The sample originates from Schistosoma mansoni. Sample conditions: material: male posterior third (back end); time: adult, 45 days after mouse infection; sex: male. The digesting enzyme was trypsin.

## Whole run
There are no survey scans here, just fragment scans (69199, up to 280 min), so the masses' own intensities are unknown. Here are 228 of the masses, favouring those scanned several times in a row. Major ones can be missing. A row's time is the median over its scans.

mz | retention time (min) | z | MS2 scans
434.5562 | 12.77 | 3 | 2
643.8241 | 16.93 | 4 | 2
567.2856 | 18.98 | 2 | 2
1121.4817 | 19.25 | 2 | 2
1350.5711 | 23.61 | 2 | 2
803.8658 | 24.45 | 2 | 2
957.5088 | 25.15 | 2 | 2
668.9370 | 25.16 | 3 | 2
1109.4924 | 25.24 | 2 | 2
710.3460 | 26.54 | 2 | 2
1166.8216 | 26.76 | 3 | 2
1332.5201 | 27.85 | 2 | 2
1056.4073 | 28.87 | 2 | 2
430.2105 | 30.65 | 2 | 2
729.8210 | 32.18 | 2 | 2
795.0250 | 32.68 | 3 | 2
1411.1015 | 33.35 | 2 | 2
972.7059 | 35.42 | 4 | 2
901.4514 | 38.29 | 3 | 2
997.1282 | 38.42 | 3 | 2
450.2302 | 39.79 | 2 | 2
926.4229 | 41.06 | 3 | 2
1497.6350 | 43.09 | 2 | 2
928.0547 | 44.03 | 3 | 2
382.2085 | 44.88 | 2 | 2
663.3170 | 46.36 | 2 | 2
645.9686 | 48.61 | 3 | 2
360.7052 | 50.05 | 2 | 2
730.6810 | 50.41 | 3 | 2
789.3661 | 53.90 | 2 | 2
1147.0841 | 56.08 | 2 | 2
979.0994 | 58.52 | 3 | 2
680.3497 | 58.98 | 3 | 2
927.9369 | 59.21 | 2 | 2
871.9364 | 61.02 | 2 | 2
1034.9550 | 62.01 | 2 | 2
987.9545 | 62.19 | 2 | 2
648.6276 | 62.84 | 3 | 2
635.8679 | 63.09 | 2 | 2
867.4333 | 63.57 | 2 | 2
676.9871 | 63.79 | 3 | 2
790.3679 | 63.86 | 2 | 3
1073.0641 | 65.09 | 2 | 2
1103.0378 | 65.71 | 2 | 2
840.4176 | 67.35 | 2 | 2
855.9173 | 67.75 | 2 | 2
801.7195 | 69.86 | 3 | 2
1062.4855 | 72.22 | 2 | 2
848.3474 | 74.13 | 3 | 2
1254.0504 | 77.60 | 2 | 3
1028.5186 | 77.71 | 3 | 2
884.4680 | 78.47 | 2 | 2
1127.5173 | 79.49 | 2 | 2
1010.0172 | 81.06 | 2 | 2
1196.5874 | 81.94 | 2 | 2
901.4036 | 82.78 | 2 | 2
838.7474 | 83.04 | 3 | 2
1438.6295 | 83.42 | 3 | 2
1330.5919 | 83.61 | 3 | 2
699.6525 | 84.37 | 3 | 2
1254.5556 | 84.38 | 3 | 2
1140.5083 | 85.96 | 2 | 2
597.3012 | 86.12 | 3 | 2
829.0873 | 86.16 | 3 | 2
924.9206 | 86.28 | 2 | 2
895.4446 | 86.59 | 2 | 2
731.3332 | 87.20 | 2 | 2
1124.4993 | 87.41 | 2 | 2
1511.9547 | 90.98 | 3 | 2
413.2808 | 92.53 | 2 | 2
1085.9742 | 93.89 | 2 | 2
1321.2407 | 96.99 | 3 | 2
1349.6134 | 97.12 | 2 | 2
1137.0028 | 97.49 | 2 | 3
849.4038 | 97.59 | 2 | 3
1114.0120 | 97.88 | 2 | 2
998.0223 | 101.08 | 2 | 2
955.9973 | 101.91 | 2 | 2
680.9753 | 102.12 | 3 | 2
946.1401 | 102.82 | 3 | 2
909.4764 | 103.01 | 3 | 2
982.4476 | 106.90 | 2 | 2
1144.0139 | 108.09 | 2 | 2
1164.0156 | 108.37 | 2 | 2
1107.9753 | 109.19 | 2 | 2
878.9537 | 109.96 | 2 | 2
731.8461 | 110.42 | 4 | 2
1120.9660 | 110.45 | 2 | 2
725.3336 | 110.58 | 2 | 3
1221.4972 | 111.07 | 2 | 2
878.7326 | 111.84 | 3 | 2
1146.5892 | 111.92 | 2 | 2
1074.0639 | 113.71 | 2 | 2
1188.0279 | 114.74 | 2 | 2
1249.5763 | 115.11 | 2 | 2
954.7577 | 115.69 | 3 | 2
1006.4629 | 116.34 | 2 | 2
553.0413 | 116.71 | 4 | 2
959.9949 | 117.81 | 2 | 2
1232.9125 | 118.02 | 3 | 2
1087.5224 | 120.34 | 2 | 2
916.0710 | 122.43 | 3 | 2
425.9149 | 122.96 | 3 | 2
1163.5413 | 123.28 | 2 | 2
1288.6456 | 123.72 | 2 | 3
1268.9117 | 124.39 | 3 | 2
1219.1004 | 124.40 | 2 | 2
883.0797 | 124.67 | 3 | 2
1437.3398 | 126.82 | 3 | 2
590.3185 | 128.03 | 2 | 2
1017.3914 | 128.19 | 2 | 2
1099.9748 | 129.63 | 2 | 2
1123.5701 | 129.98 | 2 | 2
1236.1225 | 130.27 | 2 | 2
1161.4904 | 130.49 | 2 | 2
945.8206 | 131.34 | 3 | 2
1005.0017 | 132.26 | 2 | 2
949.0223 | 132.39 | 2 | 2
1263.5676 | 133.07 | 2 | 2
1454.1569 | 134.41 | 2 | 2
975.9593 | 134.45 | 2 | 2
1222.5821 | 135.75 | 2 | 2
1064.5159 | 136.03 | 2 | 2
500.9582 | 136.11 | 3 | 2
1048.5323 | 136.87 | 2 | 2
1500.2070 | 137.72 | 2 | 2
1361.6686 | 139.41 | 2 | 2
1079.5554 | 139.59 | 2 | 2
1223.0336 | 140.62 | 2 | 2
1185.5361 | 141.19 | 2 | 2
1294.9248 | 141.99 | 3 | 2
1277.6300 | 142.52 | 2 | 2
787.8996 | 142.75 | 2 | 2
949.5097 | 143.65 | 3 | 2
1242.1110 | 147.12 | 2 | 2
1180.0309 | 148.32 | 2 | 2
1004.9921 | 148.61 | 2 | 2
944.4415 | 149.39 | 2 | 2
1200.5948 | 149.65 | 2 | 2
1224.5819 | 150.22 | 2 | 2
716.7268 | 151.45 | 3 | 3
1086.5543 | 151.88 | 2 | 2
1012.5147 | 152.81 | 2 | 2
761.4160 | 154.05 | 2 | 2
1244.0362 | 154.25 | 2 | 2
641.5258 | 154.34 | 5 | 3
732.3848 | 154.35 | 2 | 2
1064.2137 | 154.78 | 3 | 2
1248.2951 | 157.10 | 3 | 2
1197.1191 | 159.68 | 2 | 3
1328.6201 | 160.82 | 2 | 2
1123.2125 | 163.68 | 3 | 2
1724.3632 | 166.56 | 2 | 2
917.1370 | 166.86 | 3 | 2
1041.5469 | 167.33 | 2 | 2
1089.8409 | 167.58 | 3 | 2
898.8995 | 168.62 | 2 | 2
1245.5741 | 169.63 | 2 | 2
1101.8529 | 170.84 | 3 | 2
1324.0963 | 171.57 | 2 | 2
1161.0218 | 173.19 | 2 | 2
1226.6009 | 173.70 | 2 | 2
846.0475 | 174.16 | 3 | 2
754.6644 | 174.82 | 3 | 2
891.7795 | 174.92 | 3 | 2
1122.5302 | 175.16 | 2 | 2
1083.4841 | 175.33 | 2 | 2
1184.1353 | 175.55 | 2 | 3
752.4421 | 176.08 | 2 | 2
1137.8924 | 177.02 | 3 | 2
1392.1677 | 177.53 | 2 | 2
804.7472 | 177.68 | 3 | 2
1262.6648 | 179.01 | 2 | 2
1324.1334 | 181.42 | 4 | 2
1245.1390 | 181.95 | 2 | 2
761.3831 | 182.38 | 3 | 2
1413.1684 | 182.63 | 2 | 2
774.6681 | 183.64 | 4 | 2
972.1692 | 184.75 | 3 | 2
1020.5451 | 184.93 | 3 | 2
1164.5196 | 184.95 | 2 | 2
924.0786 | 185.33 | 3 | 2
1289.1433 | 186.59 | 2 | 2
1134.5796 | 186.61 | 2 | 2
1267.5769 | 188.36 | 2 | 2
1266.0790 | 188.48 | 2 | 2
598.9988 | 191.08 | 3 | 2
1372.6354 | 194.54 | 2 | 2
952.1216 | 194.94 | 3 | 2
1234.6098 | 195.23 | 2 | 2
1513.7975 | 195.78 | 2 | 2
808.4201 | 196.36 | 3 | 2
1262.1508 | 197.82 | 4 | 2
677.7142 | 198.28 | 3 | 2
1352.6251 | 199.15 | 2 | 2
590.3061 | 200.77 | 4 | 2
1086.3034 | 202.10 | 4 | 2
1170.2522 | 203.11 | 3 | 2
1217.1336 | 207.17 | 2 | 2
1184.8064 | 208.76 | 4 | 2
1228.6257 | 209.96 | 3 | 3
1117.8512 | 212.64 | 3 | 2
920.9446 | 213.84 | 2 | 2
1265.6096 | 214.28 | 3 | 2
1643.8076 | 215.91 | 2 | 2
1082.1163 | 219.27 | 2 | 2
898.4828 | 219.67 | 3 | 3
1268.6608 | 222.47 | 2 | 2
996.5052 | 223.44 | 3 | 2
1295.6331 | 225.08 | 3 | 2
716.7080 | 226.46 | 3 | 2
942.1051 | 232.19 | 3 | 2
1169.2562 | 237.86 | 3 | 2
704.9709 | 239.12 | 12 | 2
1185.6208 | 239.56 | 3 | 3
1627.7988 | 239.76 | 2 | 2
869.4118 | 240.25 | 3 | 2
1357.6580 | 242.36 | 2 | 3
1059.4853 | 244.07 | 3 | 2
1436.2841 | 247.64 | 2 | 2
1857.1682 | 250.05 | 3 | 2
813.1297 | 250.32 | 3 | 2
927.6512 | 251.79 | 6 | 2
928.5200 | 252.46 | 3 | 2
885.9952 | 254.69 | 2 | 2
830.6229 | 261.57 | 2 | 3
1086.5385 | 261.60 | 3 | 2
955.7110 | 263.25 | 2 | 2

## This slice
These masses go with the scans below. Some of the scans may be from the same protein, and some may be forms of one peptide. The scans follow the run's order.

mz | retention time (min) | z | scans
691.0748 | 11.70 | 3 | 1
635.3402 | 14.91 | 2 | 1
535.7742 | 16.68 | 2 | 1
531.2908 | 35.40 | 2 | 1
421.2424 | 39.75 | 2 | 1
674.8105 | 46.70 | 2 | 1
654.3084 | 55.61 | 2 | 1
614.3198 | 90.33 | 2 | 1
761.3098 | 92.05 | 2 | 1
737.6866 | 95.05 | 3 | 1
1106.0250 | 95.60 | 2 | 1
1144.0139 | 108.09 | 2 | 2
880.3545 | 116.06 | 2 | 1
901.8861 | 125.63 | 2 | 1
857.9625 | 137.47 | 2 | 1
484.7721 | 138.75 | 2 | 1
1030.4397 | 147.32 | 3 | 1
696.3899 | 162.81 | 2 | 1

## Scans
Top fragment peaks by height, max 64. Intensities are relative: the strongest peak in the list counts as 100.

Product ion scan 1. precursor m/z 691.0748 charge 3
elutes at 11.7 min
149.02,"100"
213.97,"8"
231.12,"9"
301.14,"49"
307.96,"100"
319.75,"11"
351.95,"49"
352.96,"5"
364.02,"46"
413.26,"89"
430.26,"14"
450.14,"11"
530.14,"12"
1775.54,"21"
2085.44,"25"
Annotated peaks: no ion series assigned
Leading candidate: no peptide assigned

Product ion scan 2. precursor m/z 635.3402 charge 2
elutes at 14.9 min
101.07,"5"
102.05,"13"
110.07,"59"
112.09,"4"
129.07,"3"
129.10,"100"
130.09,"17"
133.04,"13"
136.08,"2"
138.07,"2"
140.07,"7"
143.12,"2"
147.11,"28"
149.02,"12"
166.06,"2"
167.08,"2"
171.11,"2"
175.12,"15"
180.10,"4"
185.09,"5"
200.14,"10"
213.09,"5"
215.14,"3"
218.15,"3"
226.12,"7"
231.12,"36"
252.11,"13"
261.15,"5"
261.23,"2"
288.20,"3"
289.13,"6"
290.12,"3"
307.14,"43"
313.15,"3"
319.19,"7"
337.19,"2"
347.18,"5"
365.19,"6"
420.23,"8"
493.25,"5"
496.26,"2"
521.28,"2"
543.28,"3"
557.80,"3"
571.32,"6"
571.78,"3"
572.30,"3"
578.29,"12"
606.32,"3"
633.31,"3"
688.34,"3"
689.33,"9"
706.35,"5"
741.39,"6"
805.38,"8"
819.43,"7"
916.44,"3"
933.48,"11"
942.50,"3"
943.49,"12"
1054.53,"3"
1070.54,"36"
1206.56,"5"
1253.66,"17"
Annotated peaks: y1 +K at 147.11, y2 +C[+57.0215] at 307.14, y3 +L at 420.23, y4 +T at 521.28, y5 +G at 578.29, y6 +Q at 706.35, y7 +I at 819.43, y8 +N at 933.48, y9 +H at 1070.54, b2 +AK at 200.14, b3 +H at 337.19, y1-H2O at 129.10, y1-NH3 at 130.09, y2-H2O at 289.13, y2-NH3 at 290.12, y6-H2O at 688.34, y6-NH3 at 689.33, b3-H2O at 319.19, internal-TL at 215.14, internal-HN at 252.11, internal-HNI at 365.19, internal-HNIQ at 493.25, imm. Q at 101.07, imm. H at 110.07, imm. C(cam) at 133.04
Leading candidate: AKHNIQGTLC[+57.0215]K, probability 0.99
Source protein: Putative placenta-specificprotein 8 protein (C15 protein) (Onzin) (G4VTB5)

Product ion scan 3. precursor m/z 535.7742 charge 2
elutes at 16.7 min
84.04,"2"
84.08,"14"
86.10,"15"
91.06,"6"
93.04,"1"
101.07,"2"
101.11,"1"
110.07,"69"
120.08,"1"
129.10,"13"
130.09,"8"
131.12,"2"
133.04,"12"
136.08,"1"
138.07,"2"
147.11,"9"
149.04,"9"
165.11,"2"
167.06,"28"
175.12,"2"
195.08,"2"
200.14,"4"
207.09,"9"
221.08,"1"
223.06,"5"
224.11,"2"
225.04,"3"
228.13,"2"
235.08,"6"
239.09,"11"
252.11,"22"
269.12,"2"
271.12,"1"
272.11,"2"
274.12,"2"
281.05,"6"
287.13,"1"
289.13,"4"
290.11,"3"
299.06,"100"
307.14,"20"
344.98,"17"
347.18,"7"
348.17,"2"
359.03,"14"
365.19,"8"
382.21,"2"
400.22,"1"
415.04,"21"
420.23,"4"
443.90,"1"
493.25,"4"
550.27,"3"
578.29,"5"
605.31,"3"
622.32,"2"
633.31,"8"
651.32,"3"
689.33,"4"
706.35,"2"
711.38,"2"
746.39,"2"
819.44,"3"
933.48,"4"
Against scan 2, the neutral mass is about 199.13 Da lighter. Recurring here: that scan's y1, y2, y3, y5, y6, y7 and y8.
Annotated peaks: y1 +K at 147.11, y2 +C[+57.0215] at 307.14, y3 +L at 420.23, y5 +GT at 578.29, y6 +Q at 706.35, y7 +I at 819.44, y8 +N at 933.48, b2 +HN at 252.11, b3 +I at 365.19, b4 +Q at 493.25, b5 +G at 550.27, b6 +T at 651.32, y1-H2O at 129.10, y1-NH3 at 130.09, y2-H2O at 289.13, y2-NH3 at 290.11, y6-NH3 at 689.33, b2-NH3 at 235.08, b3-H2O at 347.18, b6-H2O at 633.31, b7-H2O at 746.39, a2 at 224.11, internal-NI-CO at 200.14, internal-NI at 228.13, internal-QGT-H2O at 269.12, internal-LC[+57.0215] at 274.12, internal-QGT at 287.13, internal-IQGT at 400.22, imm. Q-NH3 at 84.04, imm. K-NH3 at 84.08, imm. L/I at 86.10, imm. Q at 101.07, imm. K at 101.11, imm. H at 110.07, imm. C(cam) at 133.04
Leading candidate: HNIQGTLC[+57.0215]K, probability 0.99
Source protein: Putative placenta-specificprotein 8 protein (C15 protein) (Onzin) (G4VTB5)

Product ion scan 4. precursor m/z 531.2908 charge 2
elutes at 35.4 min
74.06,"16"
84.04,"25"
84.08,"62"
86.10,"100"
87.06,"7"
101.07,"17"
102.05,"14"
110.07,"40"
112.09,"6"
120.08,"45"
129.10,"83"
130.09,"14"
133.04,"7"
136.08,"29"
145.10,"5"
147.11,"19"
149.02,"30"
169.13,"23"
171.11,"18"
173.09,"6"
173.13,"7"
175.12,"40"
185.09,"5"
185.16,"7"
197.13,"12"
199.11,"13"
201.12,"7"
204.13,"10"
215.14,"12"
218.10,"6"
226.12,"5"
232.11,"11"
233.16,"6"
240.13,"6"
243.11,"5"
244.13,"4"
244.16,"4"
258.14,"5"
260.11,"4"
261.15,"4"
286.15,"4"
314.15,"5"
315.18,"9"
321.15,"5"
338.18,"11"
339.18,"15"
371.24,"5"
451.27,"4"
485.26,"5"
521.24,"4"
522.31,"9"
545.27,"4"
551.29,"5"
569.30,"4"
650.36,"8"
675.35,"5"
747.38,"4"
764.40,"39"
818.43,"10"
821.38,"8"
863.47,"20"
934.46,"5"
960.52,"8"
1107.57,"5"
Annotated peaks: y1 +R at 175.12, y2 +Y at 338.18, y3 +I at 451.27, y4 +A at 522.31, y5 +Q at 650.36, y6 +N at 764.40, y7 +V at 863.47, y8 +P at 960.52, b2 +TP at 199.11, y2-NH3 at 321.15, y6-NH3 at 747.38, a1 at 74.06, a2 at 171.11, internal-NQA at 314.15, imm. Q-NH3 at 84.04, imm. L/I at 86.10, imm. N at 87.06, imm. Q at 101.07, imm. R-NH3 at 112.09, imm. Y at 136.08
Leading candidate: TPVNQAIYR, probability 0.99
Source protein: Aspartate--tRNA ligase, cytoplasmic (G4VJ11)

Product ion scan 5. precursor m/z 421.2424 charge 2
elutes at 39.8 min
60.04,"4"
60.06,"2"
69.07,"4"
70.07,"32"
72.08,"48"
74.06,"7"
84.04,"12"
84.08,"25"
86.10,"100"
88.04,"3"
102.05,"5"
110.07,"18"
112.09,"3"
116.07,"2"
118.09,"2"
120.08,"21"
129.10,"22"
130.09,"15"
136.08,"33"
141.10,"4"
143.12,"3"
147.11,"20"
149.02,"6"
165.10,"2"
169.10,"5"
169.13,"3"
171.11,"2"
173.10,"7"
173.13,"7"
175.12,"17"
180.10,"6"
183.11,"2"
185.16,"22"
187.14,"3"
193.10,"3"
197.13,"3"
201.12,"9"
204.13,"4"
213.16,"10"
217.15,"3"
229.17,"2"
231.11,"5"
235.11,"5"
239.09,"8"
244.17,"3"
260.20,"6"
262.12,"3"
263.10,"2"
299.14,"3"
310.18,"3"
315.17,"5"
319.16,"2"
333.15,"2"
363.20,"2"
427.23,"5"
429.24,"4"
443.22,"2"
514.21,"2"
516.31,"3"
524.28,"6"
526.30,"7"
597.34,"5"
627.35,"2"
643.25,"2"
Annotated peaks: no ion series assigned
Leading candidate: none found

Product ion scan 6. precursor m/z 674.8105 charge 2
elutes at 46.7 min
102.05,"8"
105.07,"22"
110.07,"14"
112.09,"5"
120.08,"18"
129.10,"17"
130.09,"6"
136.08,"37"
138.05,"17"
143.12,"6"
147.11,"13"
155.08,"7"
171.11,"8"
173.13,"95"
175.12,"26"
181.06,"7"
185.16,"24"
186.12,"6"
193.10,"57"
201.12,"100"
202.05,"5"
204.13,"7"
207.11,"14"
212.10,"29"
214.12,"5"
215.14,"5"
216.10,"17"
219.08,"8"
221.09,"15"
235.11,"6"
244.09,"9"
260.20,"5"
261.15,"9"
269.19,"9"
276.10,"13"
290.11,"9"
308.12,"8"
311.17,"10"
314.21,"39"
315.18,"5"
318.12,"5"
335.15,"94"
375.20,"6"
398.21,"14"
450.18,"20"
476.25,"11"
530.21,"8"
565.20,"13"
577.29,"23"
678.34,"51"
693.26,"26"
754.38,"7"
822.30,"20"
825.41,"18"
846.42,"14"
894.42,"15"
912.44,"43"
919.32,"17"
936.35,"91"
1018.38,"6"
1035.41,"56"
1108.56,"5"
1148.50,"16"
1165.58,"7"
Annotated peaks: y1 +R at 175.12, y2 +C[+57.0215] at 335.15, y3 +D at 450.18, y4 +D at 565.20, y5 +Q at 693.26, y6 +E at 822.30, y7 +N at 936.35, y8 +V at 1035.41, y9 +L at 1148.50, b2 +SL at 201.12, b3 +L at 314.21, y7-NH3 at 919.32, y8-NH3 at 1018.38, a2 at 173.13, internal-VN-CO at 186.12, internal-VN at 214.12, internal-NE-CO at 216.10, internal-NE at 244.09, imm. E at 102.05, imm. R-NH3 at 112.09
Leading candidate: SLLVNEQDDC[+57.0215]R, probability 0.99
Source protein: ESF1 domain-containing protein (A0A5K4FFU6)

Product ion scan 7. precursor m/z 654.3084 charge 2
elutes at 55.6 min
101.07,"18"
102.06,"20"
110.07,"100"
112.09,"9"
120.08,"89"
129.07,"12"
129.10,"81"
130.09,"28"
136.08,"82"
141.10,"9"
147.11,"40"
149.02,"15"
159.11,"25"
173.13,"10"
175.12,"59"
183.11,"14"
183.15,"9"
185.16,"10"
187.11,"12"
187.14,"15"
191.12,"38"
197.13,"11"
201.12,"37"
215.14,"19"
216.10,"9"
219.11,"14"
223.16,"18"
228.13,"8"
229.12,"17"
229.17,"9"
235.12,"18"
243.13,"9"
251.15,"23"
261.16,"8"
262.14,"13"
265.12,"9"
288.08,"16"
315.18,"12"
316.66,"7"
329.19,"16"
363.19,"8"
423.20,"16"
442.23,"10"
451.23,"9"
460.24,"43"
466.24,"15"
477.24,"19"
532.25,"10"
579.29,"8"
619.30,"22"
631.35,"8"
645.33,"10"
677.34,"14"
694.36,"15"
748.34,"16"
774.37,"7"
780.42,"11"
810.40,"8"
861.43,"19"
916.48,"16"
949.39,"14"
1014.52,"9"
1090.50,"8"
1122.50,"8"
Annotated peaks: y1 +K at 147.11, y2 +D at 262.14, y3 +T at 363.19, y4 +P at 460.24, b2 +AF at 219.11, y1-H2O at 129.10, y1-NH3 at 130.09, y4-H2O at 442.23, y5-H2O at 579.29, a2 at 191.12, imm. H at 110.07, imm. F at 120.08, imm. Y at 136.08
Leading candidate: AFYTMPHPTDK, probability 0.99
Source protein: Aspartate--tRNA ligase, cytoplasmic (G4VJ11)

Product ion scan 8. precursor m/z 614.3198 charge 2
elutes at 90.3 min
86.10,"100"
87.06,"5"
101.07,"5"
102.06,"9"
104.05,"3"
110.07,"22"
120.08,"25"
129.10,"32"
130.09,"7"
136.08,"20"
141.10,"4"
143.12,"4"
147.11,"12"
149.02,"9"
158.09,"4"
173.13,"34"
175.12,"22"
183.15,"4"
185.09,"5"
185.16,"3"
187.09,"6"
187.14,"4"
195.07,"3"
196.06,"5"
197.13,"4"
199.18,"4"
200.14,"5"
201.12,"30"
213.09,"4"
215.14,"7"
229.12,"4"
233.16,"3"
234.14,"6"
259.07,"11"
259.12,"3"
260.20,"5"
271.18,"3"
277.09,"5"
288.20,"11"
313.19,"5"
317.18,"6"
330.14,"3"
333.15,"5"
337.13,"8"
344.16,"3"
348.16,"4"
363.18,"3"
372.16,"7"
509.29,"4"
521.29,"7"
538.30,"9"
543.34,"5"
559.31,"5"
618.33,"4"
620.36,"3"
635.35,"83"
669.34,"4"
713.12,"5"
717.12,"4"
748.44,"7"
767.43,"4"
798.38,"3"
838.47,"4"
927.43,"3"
Annotated peaks: y1 +K at 147.11, y2 +S at 234.14, y5 +SSI at 521.29, y6 +V at 620.36, y7 +F at 767.43, y8 +A at 838.47, b2 +EM[+15.9949] at 277.09, y1-H2O at 129.10, y1-NH3 at 130.09, b2-CH4SO at 213.09, b2-H2O at 259.07, b3-H2O at 372.16, a1 at 102.06, imm. L/I at 86.10, imm. M at 104.05, imm. F at 120.08
Leading candidate: EM[+15.9949]LAFVSSISK, probability 0.99
Source protein: Aspartate--tRNA ligase, cytoplasmic (G4VJ11)

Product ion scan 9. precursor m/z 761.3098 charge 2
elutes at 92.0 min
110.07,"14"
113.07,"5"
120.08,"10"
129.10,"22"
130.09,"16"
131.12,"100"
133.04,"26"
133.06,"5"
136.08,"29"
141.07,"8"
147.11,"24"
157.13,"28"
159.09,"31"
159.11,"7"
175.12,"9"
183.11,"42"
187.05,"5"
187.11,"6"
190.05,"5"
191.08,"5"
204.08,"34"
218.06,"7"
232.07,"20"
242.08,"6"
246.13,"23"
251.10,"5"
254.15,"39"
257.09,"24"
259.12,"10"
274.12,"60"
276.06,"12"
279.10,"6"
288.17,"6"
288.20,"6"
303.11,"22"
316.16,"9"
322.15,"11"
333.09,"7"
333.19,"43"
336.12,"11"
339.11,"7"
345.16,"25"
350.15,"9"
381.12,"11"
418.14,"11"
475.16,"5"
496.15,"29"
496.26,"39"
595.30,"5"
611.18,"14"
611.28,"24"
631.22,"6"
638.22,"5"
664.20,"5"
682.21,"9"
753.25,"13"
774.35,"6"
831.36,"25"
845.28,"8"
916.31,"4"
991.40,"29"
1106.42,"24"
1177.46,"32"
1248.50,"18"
Annotated peaks: y1 +K at 147.11, y2 +W at 333.19, y3 +Y at 496.26, y4 +D at 611.28, y5 +Y at 774.35, y6 +G at 831.36, y7 +C[+57.0215] at 991.40, y8 +D at 1106.42, y9 +A at 1177.46, y10 +A at 1248.50, b2 +LC[+57.0215] at 274.12, b3 +A at 345.16, y1-H2O at 129.10, y1-NH3 at 130.09, y2-NH3 at 316.16, a2 at 246.13, internal-C[+57.0215]A-CO at 204.08, internal-C[+57.0215]G at 218.06, internal-C[+57.0215]A at 232.07, internal-YD-CO at 251.10, internal-DC[+57.0215] at 276.06, internal-YD at 279.10, internal-C[+57.0215]AA at 303.11, internal-YW-CO at 322.15, internal-DC[+57.0215]G at 333.09, internal-GYD at 336.12, internal-YW at 350.15, internal-C[+57.0215]GY at 381.12, internal-C[+57.0215]AAD at 418.14, internal-DC[+57.0215]GY at 496.15, imm. C(cam) at 133.04, imm. Y at 136.08, imm. W at 159.09
Leading candidate: LC[+57.0215]AADC[+57.0215]GYDYWK, probability 0.99
Source protein: ESF1 domain-containing protein (A0A5K4FFU6)

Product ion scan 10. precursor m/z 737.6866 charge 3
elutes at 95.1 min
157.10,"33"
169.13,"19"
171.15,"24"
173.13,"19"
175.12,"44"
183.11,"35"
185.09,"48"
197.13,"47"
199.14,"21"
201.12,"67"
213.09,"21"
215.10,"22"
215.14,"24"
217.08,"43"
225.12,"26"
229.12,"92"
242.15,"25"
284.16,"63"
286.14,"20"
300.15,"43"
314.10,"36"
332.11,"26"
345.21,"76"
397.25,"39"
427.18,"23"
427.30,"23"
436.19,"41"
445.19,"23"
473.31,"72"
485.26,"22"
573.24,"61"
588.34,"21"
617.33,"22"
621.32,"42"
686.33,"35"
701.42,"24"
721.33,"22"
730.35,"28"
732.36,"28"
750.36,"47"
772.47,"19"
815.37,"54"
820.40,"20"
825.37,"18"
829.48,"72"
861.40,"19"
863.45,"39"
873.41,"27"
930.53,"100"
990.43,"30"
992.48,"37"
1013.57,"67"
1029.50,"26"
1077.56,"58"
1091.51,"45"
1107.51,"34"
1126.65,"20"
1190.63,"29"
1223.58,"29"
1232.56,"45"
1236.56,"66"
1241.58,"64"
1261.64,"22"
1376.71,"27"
Annotated peaks: y3 +C[+57.0215]EK at 436.19, y4 +H at 573.24, y5 +I at 686.33, y6 +E at 815.37, y8 +TI at 1029.50, y10 +PD at 1241.58, b2 +SP at 185.09, b3 +V at 284.16, b4 +L at 397.25, y10-H2O at 1223.58, a2 at 157.10, internal-IEG at 300.15
Leading candidate: SPVLIEGC[+57.0215]NPDTIEIHC[+57.0215]EK, probability 0.99
Source protein: Aspartate--tRNA ligase, cytoplasmic (G4VJ11)

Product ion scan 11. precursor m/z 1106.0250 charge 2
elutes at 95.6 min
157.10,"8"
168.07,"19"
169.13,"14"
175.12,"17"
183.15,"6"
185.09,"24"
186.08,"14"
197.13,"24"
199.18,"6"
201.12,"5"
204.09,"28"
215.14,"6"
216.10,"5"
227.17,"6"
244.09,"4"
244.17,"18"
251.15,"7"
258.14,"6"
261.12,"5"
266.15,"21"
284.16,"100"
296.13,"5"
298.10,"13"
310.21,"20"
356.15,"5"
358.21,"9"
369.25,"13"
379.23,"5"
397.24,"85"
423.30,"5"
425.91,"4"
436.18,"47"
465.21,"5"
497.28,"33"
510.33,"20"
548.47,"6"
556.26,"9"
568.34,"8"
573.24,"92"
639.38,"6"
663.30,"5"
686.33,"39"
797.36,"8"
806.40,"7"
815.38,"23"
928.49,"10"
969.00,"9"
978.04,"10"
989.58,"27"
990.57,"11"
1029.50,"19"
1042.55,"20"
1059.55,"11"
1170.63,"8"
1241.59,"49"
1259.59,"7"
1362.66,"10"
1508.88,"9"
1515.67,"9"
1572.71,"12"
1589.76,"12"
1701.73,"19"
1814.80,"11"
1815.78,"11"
Same neutral mass as scan 10, at another charge. Recurring here: scan 10's b3, b4, y3, y4, y5, y6, y8 and y10.
Annotated peaks: y3 +C[+57.0215]EK at 436.18, y4 +H at 573.24, y5 +I at 686.33, y6 +E at 815.38, y8 +TI at 1029.50, y10 +PD at 1241.59, y12 +C[+57.0215]N at 1515.67, y14 +EG at 1701.73, y15 +I at 1814.80, b2 +SP at 185.09, b3 +V at 284.16, b4 +L at 397.24, b5 +I at 510.33, b6 +E at 639.38, y2-H2O at 258.14, y6-H2O at 797.36, b3-H2O at 266.15, b4-H2O at 379.23, a2 at 157.10, a4 at 369.25, internal-PV-CO at 169.13, internal-PV at 197.13, internal-LI-CO at 199.18, internal-TI at 215.14, internal-LI at 227.17, internal-IH at 251.15, internal-HC[+57.0215] at 298.10, internal-PVL at 310.21, internal-PVLI at 423.30
Leading candidate: SPVLIEGC[+57.0215]NPDTIEIHC[+57.0215]EK, probability 0.99
Source protein: Aspartate--tRNA ligase, cytoplasmic (G4VJ11)

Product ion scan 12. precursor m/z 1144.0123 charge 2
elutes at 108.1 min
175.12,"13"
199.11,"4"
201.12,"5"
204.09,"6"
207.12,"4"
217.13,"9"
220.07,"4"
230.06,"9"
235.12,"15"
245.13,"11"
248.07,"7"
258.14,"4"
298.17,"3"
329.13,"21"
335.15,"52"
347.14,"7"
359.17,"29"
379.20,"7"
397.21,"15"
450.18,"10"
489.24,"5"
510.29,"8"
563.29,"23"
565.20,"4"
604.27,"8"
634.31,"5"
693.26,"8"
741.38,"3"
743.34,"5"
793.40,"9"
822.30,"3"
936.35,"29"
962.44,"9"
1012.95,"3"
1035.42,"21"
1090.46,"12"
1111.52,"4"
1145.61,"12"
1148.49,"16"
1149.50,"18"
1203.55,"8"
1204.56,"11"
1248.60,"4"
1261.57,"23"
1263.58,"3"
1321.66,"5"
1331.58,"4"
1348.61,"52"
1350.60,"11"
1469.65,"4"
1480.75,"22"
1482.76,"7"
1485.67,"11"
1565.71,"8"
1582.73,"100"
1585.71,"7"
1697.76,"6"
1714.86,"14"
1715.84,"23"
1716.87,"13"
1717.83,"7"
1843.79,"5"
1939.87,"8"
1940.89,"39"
Compared with scan 6, this peptide measures about 938.40 Da heavier. The peaks in common include that scan's y2, y3, y4, y5, y6, y7, y8 and y9.
Annotated peaks: y1 +R at 175.12, y2 +C[+57.0215] at 335.15, y3 +D at 450.18, y4 +D at 565.20, y5 +Q at 693.26, y6 +E at 822.30, y7 +N at 936.35, y8 +V at 1035.42, y9 +L at 1148.49, y11 +SL at 1348.61, y12 +H at 1485.67, y12++ at 743.34, y13 +P at 1582.73, y16 +PFN at 1940.89, b2 +C[+57.0215]S at 248.07, b3 +V at 347.14, y11-NH3 at 1331.58, y16-NH3++ at 962.44, b2-H2O at 230.06, b3-H2O at 329.13, a2 at 220.07, internal-SL at 201.12, internal-PH-CO at 207.12, internal-PF-CO at 217.13, internal-PH at 235.12, internal-PF at 245.13, internal-PFN at 359.17, y9 13C at 1149.50
Leading candidate: C[+57.0215]SVPFNPHSLLVNEQDDC[+57.0215]R, probability 0.99
Source protein: ESF1 domain-containing protein (A0A5K4FFU6)

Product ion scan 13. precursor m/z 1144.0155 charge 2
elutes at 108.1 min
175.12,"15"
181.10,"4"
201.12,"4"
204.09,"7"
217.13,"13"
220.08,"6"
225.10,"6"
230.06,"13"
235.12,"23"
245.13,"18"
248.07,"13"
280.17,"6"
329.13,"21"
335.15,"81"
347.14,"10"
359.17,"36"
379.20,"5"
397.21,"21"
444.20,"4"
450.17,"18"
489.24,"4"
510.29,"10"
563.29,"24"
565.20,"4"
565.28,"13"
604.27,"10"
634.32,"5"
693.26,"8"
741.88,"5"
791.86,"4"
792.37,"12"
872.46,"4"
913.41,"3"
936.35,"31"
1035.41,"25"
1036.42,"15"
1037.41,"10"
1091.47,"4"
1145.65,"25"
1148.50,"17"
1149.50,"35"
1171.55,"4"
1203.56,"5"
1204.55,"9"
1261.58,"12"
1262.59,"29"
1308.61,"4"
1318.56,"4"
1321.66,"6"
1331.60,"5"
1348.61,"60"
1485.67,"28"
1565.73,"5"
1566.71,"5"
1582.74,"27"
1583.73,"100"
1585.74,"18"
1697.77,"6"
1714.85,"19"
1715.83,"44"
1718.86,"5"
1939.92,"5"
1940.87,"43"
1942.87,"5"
The same precursor as scan 12 and at about the same time. Shared peaks include that scan's y5, y7, y8, y9, y11, y12, y13 and y16.
Annotated peaks: y1 +R at 175.12, y2 +C[+57.0215] at 335.15, y3 +D at 450.17, y4 +D at 565.20, y5 +Q at 693.26, y7 +NE at 936.35, y8 +V at 1035.41, y9 +L at 1148.50, y10 +L at 1261.58, y11 +S at 1348.61, y12 +H at 1485.67, y13 +P at 1582.74, y13++ at 791.86, y16 +PFN at 1940.87, b2 +C[+57.0215]S at 248.07, b3 +V at 347.14, y15-H2O++ at 913.41, b2-H2O at 230.06, b3-H2O at 329.13, a2 at 220.08, internal-SL at 201.12, internal-PF-CO at 217.13, internal-HS at 225.10, internal-PH at 235.12, internal-PF at 245.13, internal-PFN at 359.17
Leading candidate: C[+57.0215]SVPFNPHSLLVNEQDDC[+57.0215]R, probability 0.99
Source protein: ESF1 domain-containing protein (A0A5K4FFU6)

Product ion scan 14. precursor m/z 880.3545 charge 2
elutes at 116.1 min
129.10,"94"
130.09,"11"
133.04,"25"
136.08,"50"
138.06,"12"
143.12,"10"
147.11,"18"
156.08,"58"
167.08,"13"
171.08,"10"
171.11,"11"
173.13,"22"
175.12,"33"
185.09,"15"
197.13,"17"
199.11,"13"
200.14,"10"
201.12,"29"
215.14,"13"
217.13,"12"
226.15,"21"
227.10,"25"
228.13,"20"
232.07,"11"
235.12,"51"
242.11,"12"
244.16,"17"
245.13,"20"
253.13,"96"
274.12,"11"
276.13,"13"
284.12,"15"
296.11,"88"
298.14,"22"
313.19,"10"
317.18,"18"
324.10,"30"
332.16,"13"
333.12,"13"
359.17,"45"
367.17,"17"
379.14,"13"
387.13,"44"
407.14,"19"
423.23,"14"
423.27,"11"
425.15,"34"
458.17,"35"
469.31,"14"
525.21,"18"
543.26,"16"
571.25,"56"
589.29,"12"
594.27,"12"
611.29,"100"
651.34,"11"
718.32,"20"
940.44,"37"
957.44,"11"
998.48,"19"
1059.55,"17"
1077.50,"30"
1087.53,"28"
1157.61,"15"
Annotated peaks: y1 +H at 156.08, y2 +P at 253.13, y3 +N at 367.17, y5 +PF at 611.29, y8 +C[+57.0215]SV at 957.44, b2 +C[+57.0215]Y at 324.10, b3 +T at 425.15, y2-H2O at 235.12, y5-NH3 at 594.27, b3-H2O at 407.14, a1 at 133.04, a2 at 296.11, internal-TC[+57.0215]A at 333.12, internal-PFN at 359.17, internal-C[+57.0215]AF at 379.14, imm. Y at 136.08
Leading candidate: C[+57.0215]YTC[+57.0215]AFC[+57.0215]SVPFNPH, probability 0.99
Source protein: ESF1 domain-containing protein (A0A5K4FFU6)

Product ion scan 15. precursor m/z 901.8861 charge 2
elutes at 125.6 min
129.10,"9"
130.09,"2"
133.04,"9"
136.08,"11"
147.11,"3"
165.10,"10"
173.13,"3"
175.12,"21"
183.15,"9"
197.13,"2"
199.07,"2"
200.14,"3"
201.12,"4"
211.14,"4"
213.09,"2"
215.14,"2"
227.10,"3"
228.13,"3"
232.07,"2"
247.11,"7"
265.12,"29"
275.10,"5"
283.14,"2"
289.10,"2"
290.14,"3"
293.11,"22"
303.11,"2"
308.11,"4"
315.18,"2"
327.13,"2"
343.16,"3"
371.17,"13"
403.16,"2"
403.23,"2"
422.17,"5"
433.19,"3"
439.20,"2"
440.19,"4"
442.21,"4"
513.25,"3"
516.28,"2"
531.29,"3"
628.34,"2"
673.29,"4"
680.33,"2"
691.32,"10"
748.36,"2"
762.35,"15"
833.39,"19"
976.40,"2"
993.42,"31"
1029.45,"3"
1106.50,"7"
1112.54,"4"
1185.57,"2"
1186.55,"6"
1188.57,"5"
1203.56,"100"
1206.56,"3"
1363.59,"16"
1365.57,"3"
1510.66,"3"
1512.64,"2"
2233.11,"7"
Annotated peaks: y1 +R at 175.12, y2 +D at 290.14, y3 +L at 403.23, y4 +Q at 531.29, y5 +C[+57.0215] at 691.32, y6 +A at 762.35, y7 +A at 833.39, y8 +C[+57.0215] at 993.42, y9 +L at 1106.50, y10 +P at 1203.56, y11 +C[+57.0215] at 1363.59, y12 +F at 1510.66, b2 +EY at 293.11, b3 +F at 440.19, y8-NH3 at 976.40, y11-H2O++ at 673.29, b2-H2O at 275.10, b3-H2O at 422.17, a2 at 265.12, internal-PL-CO at 183.15, internal-PL at 211.14, internal-C[+57.0215]A at 232.07, internal-C[+57.0215]Q at 289.10, internal-C[+57.0215]AA at 303.11, internal-FC[+57.0215] at 308.11, internal-C[+57.0215]PL at 371.17, internal-PLC[+57.0215]A at 442.21, internal-PLC[+57.0215]AA at 513.25, imm. C(cam) at 133.04, imm. Y at 136.08
Leading candidate: EYFC[+57.0215]PLC[+57.0215]AAC[+57.0215]QLDR, probability 0.99
Source protein: Putative placenta-specificprotein 8 protein (C15 protein) (Onzin) (G4VTB5)

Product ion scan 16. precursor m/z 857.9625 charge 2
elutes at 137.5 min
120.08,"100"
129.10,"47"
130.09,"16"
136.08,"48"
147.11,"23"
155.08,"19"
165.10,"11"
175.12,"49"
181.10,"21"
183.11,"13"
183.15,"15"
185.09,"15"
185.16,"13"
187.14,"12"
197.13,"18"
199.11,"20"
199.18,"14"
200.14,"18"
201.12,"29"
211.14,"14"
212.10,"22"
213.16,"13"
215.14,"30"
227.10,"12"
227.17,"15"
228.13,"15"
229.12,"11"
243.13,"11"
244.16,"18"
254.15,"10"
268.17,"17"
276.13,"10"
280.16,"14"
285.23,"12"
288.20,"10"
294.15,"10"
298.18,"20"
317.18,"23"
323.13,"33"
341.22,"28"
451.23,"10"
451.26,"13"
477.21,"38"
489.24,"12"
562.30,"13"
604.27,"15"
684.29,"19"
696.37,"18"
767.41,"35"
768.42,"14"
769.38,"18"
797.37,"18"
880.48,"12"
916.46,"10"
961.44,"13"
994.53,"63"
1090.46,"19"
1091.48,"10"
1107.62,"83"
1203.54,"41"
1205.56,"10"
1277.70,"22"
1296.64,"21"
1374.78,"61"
Annotated peaks: y1 +R at 175.12, y2 +L at 288.20, y6 at 696.37, y7 +A at 767.41, y8 +I at 880.48, y9 +N at 994.53, y10 +I at 1107.62, y13 +PGI at 1374.78, b2 +EP at 227.10, b3-H2O at 323.13, b5-H2O at 477.21, a2 at 199.11, internal-PGI at 268.17, internal-IIN at 341.22, imm. Y at 136.08
Leading candidate: EPNPGIINIASYSALR, probability 0.99
Source protein: Steroid dehydrogenase, putative (A0A3Q0KSS8)

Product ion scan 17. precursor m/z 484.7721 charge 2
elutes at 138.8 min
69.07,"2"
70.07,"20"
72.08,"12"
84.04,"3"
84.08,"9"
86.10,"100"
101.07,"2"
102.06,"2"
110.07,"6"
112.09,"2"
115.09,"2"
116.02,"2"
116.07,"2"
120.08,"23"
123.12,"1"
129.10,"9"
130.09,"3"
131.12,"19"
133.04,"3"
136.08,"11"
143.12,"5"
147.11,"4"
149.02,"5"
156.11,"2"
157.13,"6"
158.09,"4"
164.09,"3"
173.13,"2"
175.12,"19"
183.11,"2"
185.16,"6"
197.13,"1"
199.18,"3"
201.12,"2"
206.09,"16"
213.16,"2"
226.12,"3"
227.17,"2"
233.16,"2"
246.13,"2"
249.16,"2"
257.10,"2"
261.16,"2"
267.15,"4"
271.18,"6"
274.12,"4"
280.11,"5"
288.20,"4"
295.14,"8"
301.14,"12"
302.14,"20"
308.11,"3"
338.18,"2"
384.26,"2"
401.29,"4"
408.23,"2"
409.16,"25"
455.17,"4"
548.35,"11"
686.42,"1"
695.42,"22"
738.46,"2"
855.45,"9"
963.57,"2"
Annotated peaks: y1 +R at 175.12, y2 +L at 288.20, y3 +I at 401.29, y4 +F at 548.35, y5 +F at 695.42, y6 +C[+57.0215] at 855.45, b2 +LC[+57.0215] at 274.12, y1-NH3 at 158.09, y2-NH3 at 271.18, y3-NH3 at 384.26, a2 at 246.13, internal-IL-CO at 199.18, internal-IL at 227.17, internal-FI-CO at 233.16, internal-FI at 261.16, internal-FF-CO at 267.15, internal-C[+57.0215]F-CO at 280.11, internal-FF at 295.14, internal-C[+57.0215]F at 308.11, internal-FFI at 408.23, internal-C[+57.0215]FF at 455.17, imm. L/I at 86.10, imm. R-NH3 at 112.09, imm. F at 120.08, imm. C(cam) at 133.04
Leading candidate: LC[+57.0215]FFILR, probability 0.99
Source protein: Aspartate--tRNA ligase, cytoplasmic (G4VJ11)

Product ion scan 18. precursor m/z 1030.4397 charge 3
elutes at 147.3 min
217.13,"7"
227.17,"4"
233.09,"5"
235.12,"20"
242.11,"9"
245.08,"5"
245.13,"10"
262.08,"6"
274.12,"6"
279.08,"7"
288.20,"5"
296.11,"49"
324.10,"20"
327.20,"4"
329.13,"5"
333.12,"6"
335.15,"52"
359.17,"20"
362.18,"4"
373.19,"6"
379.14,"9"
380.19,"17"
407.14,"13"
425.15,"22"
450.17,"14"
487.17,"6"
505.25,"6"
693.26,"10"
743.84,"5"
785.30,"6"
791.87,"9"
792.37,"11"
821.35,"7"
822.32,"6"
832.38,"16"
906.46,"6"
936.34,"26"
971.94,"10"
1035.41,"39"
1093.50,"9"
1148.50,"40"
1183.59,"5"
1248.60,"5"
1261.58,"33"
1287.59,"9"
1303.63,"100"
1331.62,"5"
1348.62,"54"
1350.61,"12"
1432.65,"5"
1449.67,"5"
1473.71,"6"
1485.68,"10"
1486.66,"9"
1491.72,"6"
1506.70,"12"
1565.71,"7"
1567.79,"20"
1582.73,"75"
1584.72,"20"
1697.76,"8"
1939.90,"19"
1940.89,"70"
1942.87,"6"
Against scan 13, the neutral mass is about 802.28 Da heavier. The peaks in common include scan 13's y8, y9, y10, y11, y12, y13, y13++ and y16.
Annotated peaks: y2 +C[+57.0215]R at 335.15, y3 +D at 450.17, y5 +QD at 693.26, y7 +NE at 936.34, y8 +V at 1035.41, y9 +L at 1148.50, y10 +L at 1261.58, y11 +S at 1348.62, y12 +H at 1485.68, y13 +P at 1582.73, y13++ at 791.87, y16 +PFN at 1940.89, b2 +C[+57.0215]Y at 324.10, b3 +T at 425.15, y13-NH3 at 1565.71, b3-H2O at 407.14, a2 at 296.11, internal-PF-CO at 217.13, internal-LL at 227.17, internal-PH at 235.12, internal-PF at 245.13, internal-TC[+57.0215] at 262.08, internal-LVN at 327.20, internal-TC[+57.0215]A at 333.12, internal-PFN at 359.17, internal-C[+57.0215]AF at 379.14, y13++ 13C at 792.37
Leading candidate: C[+57.0215]YTC[+57.0215]AFC[+57.0215]SVPFNPHSLLVNEQDDC[+57.0215]R, probability 0.99
Source protein: ESF1 domain-containing protein (A0A5K4FFU6)

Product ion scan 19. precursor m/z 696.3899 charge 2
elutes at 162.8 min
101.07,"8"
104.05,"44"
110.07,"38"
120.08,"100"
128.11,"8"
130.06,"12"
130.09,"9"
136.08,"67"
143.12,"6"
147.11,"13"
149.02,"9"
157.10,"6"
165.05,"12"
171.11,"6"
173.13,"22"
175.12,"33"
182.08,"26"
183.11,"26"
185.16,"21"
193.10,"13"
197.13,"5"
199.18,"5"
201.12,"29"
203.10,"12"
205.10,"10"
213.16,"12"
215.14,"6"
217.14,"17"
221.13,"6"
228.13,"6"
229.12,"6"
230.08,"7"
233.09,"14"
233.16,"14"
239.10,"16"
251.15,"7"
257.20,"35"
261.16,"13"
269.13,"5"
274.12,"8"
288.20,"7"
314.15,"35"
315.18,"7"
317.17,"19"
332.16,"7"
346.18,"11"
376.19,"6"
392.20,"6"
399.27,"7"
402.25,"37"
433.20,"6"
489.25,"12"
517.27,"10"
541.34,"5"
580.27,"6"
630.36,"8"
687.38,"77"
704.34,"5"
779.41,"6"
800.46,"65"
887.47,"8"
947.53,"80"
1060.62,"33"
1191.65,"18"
Annotated peaks: y1 +R at 175.12, y2 +I at 288.20, y3 +N at 402.25, y4 +D at 517.27, y5 +L at 630.36, y6 +G at 687.38, y7 +L at 800.46, y8 +F at 947.53, y9 +L at 1060.62, y10 +M at 1191.65, b2 +VT at 201.12, b3 +M at 332.16, b2-H2O at 183.11, b3-H2O at 314.15, a2 at 173.13, internal-LG-CO at 143.12, internal-LG at 171.11, internal-TM-CO at 205.10, internal-NI at 228.13, internal-LD at 229.12, internal-DN at 230.08, internal-TM at 233.09, internal-LF-CO at 233.16, internal-LF at 261.16, internal-TML at 346.18, internal-MLF at 392.20, imm. M at 104.05, imm. F at 120.08
Leading candidate: VTMLFLGLDNIR, probability 0.99
Source protein: Aspartate--tRNA ligase, cytoplasmic (G4VJ11)

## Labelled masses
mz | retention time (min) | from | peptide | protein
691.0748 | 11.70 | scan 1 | no label | -
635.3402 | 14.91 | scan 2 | AKHNIQGTLC[+57.0215]K | Putative placenta-specificprotein 8 protein (C15 protein) (Onzin) (G4VTB5)
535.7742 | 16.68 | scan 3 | HNIQGTLC[+57.0215]K | Putative placenta-specificprotein 8 protein (C15 protein) (Onzin) (G4VTB5)
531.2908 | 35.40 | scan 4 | TPVNQAIYR | Aspartate--tRNA ligase, cytoplasmic (G4VJ11)
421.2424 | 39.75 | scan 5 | no label | -
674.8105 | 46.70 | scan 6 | SLLVNEQDDC[+57.0215]R | ESF1 domain-containing protein (A0A5K4FFU6)
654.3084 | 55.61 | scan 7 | AFYTMPHPTDK | Aspartate--tRNA ligase, cytoplasmic (G4VJ11)
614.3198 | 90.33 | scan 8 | EM[+15.9949]LAFVSSISK | Aspartate--tRNA ligase, cytoplasmic (G4VJ11)
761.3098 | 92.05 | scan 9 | LC[+57.0215]AADC[+57.0215]GYDYWK | ESF1 domain-containing protein (A0A5K4FFU6)
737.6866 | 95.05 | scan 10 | SPVLIEGC[+57.0215]NPDTIEIHC[+57.0215]EK | Aspartate--tRNA ligase, cytoplasmic (G4VJ11)
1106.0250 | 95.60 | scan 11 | SPVLIEGC[+57.0215]NPDTIEIHC[+57.0215]EK | Aspartate--tRNA ligase, cytoplasmic (G4VJ11)
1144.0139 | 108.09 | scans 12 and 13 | C[+57.0215]SVPFNPHSLLVNEQDDC[+57.0215]R | ESF1 domain-containing protein (A0A5K4FFU6)
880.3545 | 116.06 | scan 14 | C[+57.0215]YTC[+57.0215]AFC[+57.0215]SVPFNPH | ESF1 domain-containing protein (A0A5K4FFU6)
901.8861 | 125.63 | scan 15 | EYFC[+57.0215]PLC[+57.0215]AAC[+57.0215]QLDR | Putative placenta-specificprotein 8 protein (C15 protein) (Onzin) (G4VTB5)
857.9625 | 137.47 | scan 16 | EPNPGIINIASYSALR | Steroid dehydrogenase, putative (A0A3Q0KSS8)
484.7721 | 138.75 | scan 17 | LC[+57.0215]FFILR | Aspartate--tRNA ligase, cytoplasmic (G4VJ11)
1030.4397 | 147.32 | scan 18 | C[+57.0215]YTC[+57.0215]AFC[+57.0215]SVPFNPHSLLVNEQDDC[+57.0215]R | ESF1 domain-containing protein (A0A5K4FFU6)
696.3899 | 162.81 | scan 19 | VTMLFLGLDNIR | Aspartate--tRNA ligase, cytoplasmic (G4VJ11)

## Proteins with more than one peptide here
- Scans 2, 3 and 15: 3 peptides of Putative placenta-specificprotein 8 protein (C15 protein) (Onzin) (G4VTB5). These scans cover residues 72-82 and 87-100 of its 114 residues.
- Scans 4, 7, 8, 10, 11, 17 and 19: 6 peptides of Aspartate--tRNA ligase, cytoplasmic (G4VJ11). These scans cover residues 102-108, 127-137, 150-168, 214-222, 425-435 and 501-512 of its 526 residues.
- Scans 6, 9, 12, 13, 14 and 18: 5 peptides of ESF1 domain-containing protein (A0A5K4FFU6). These scans cover residues 28-52 and 68-79 of its 95 residues.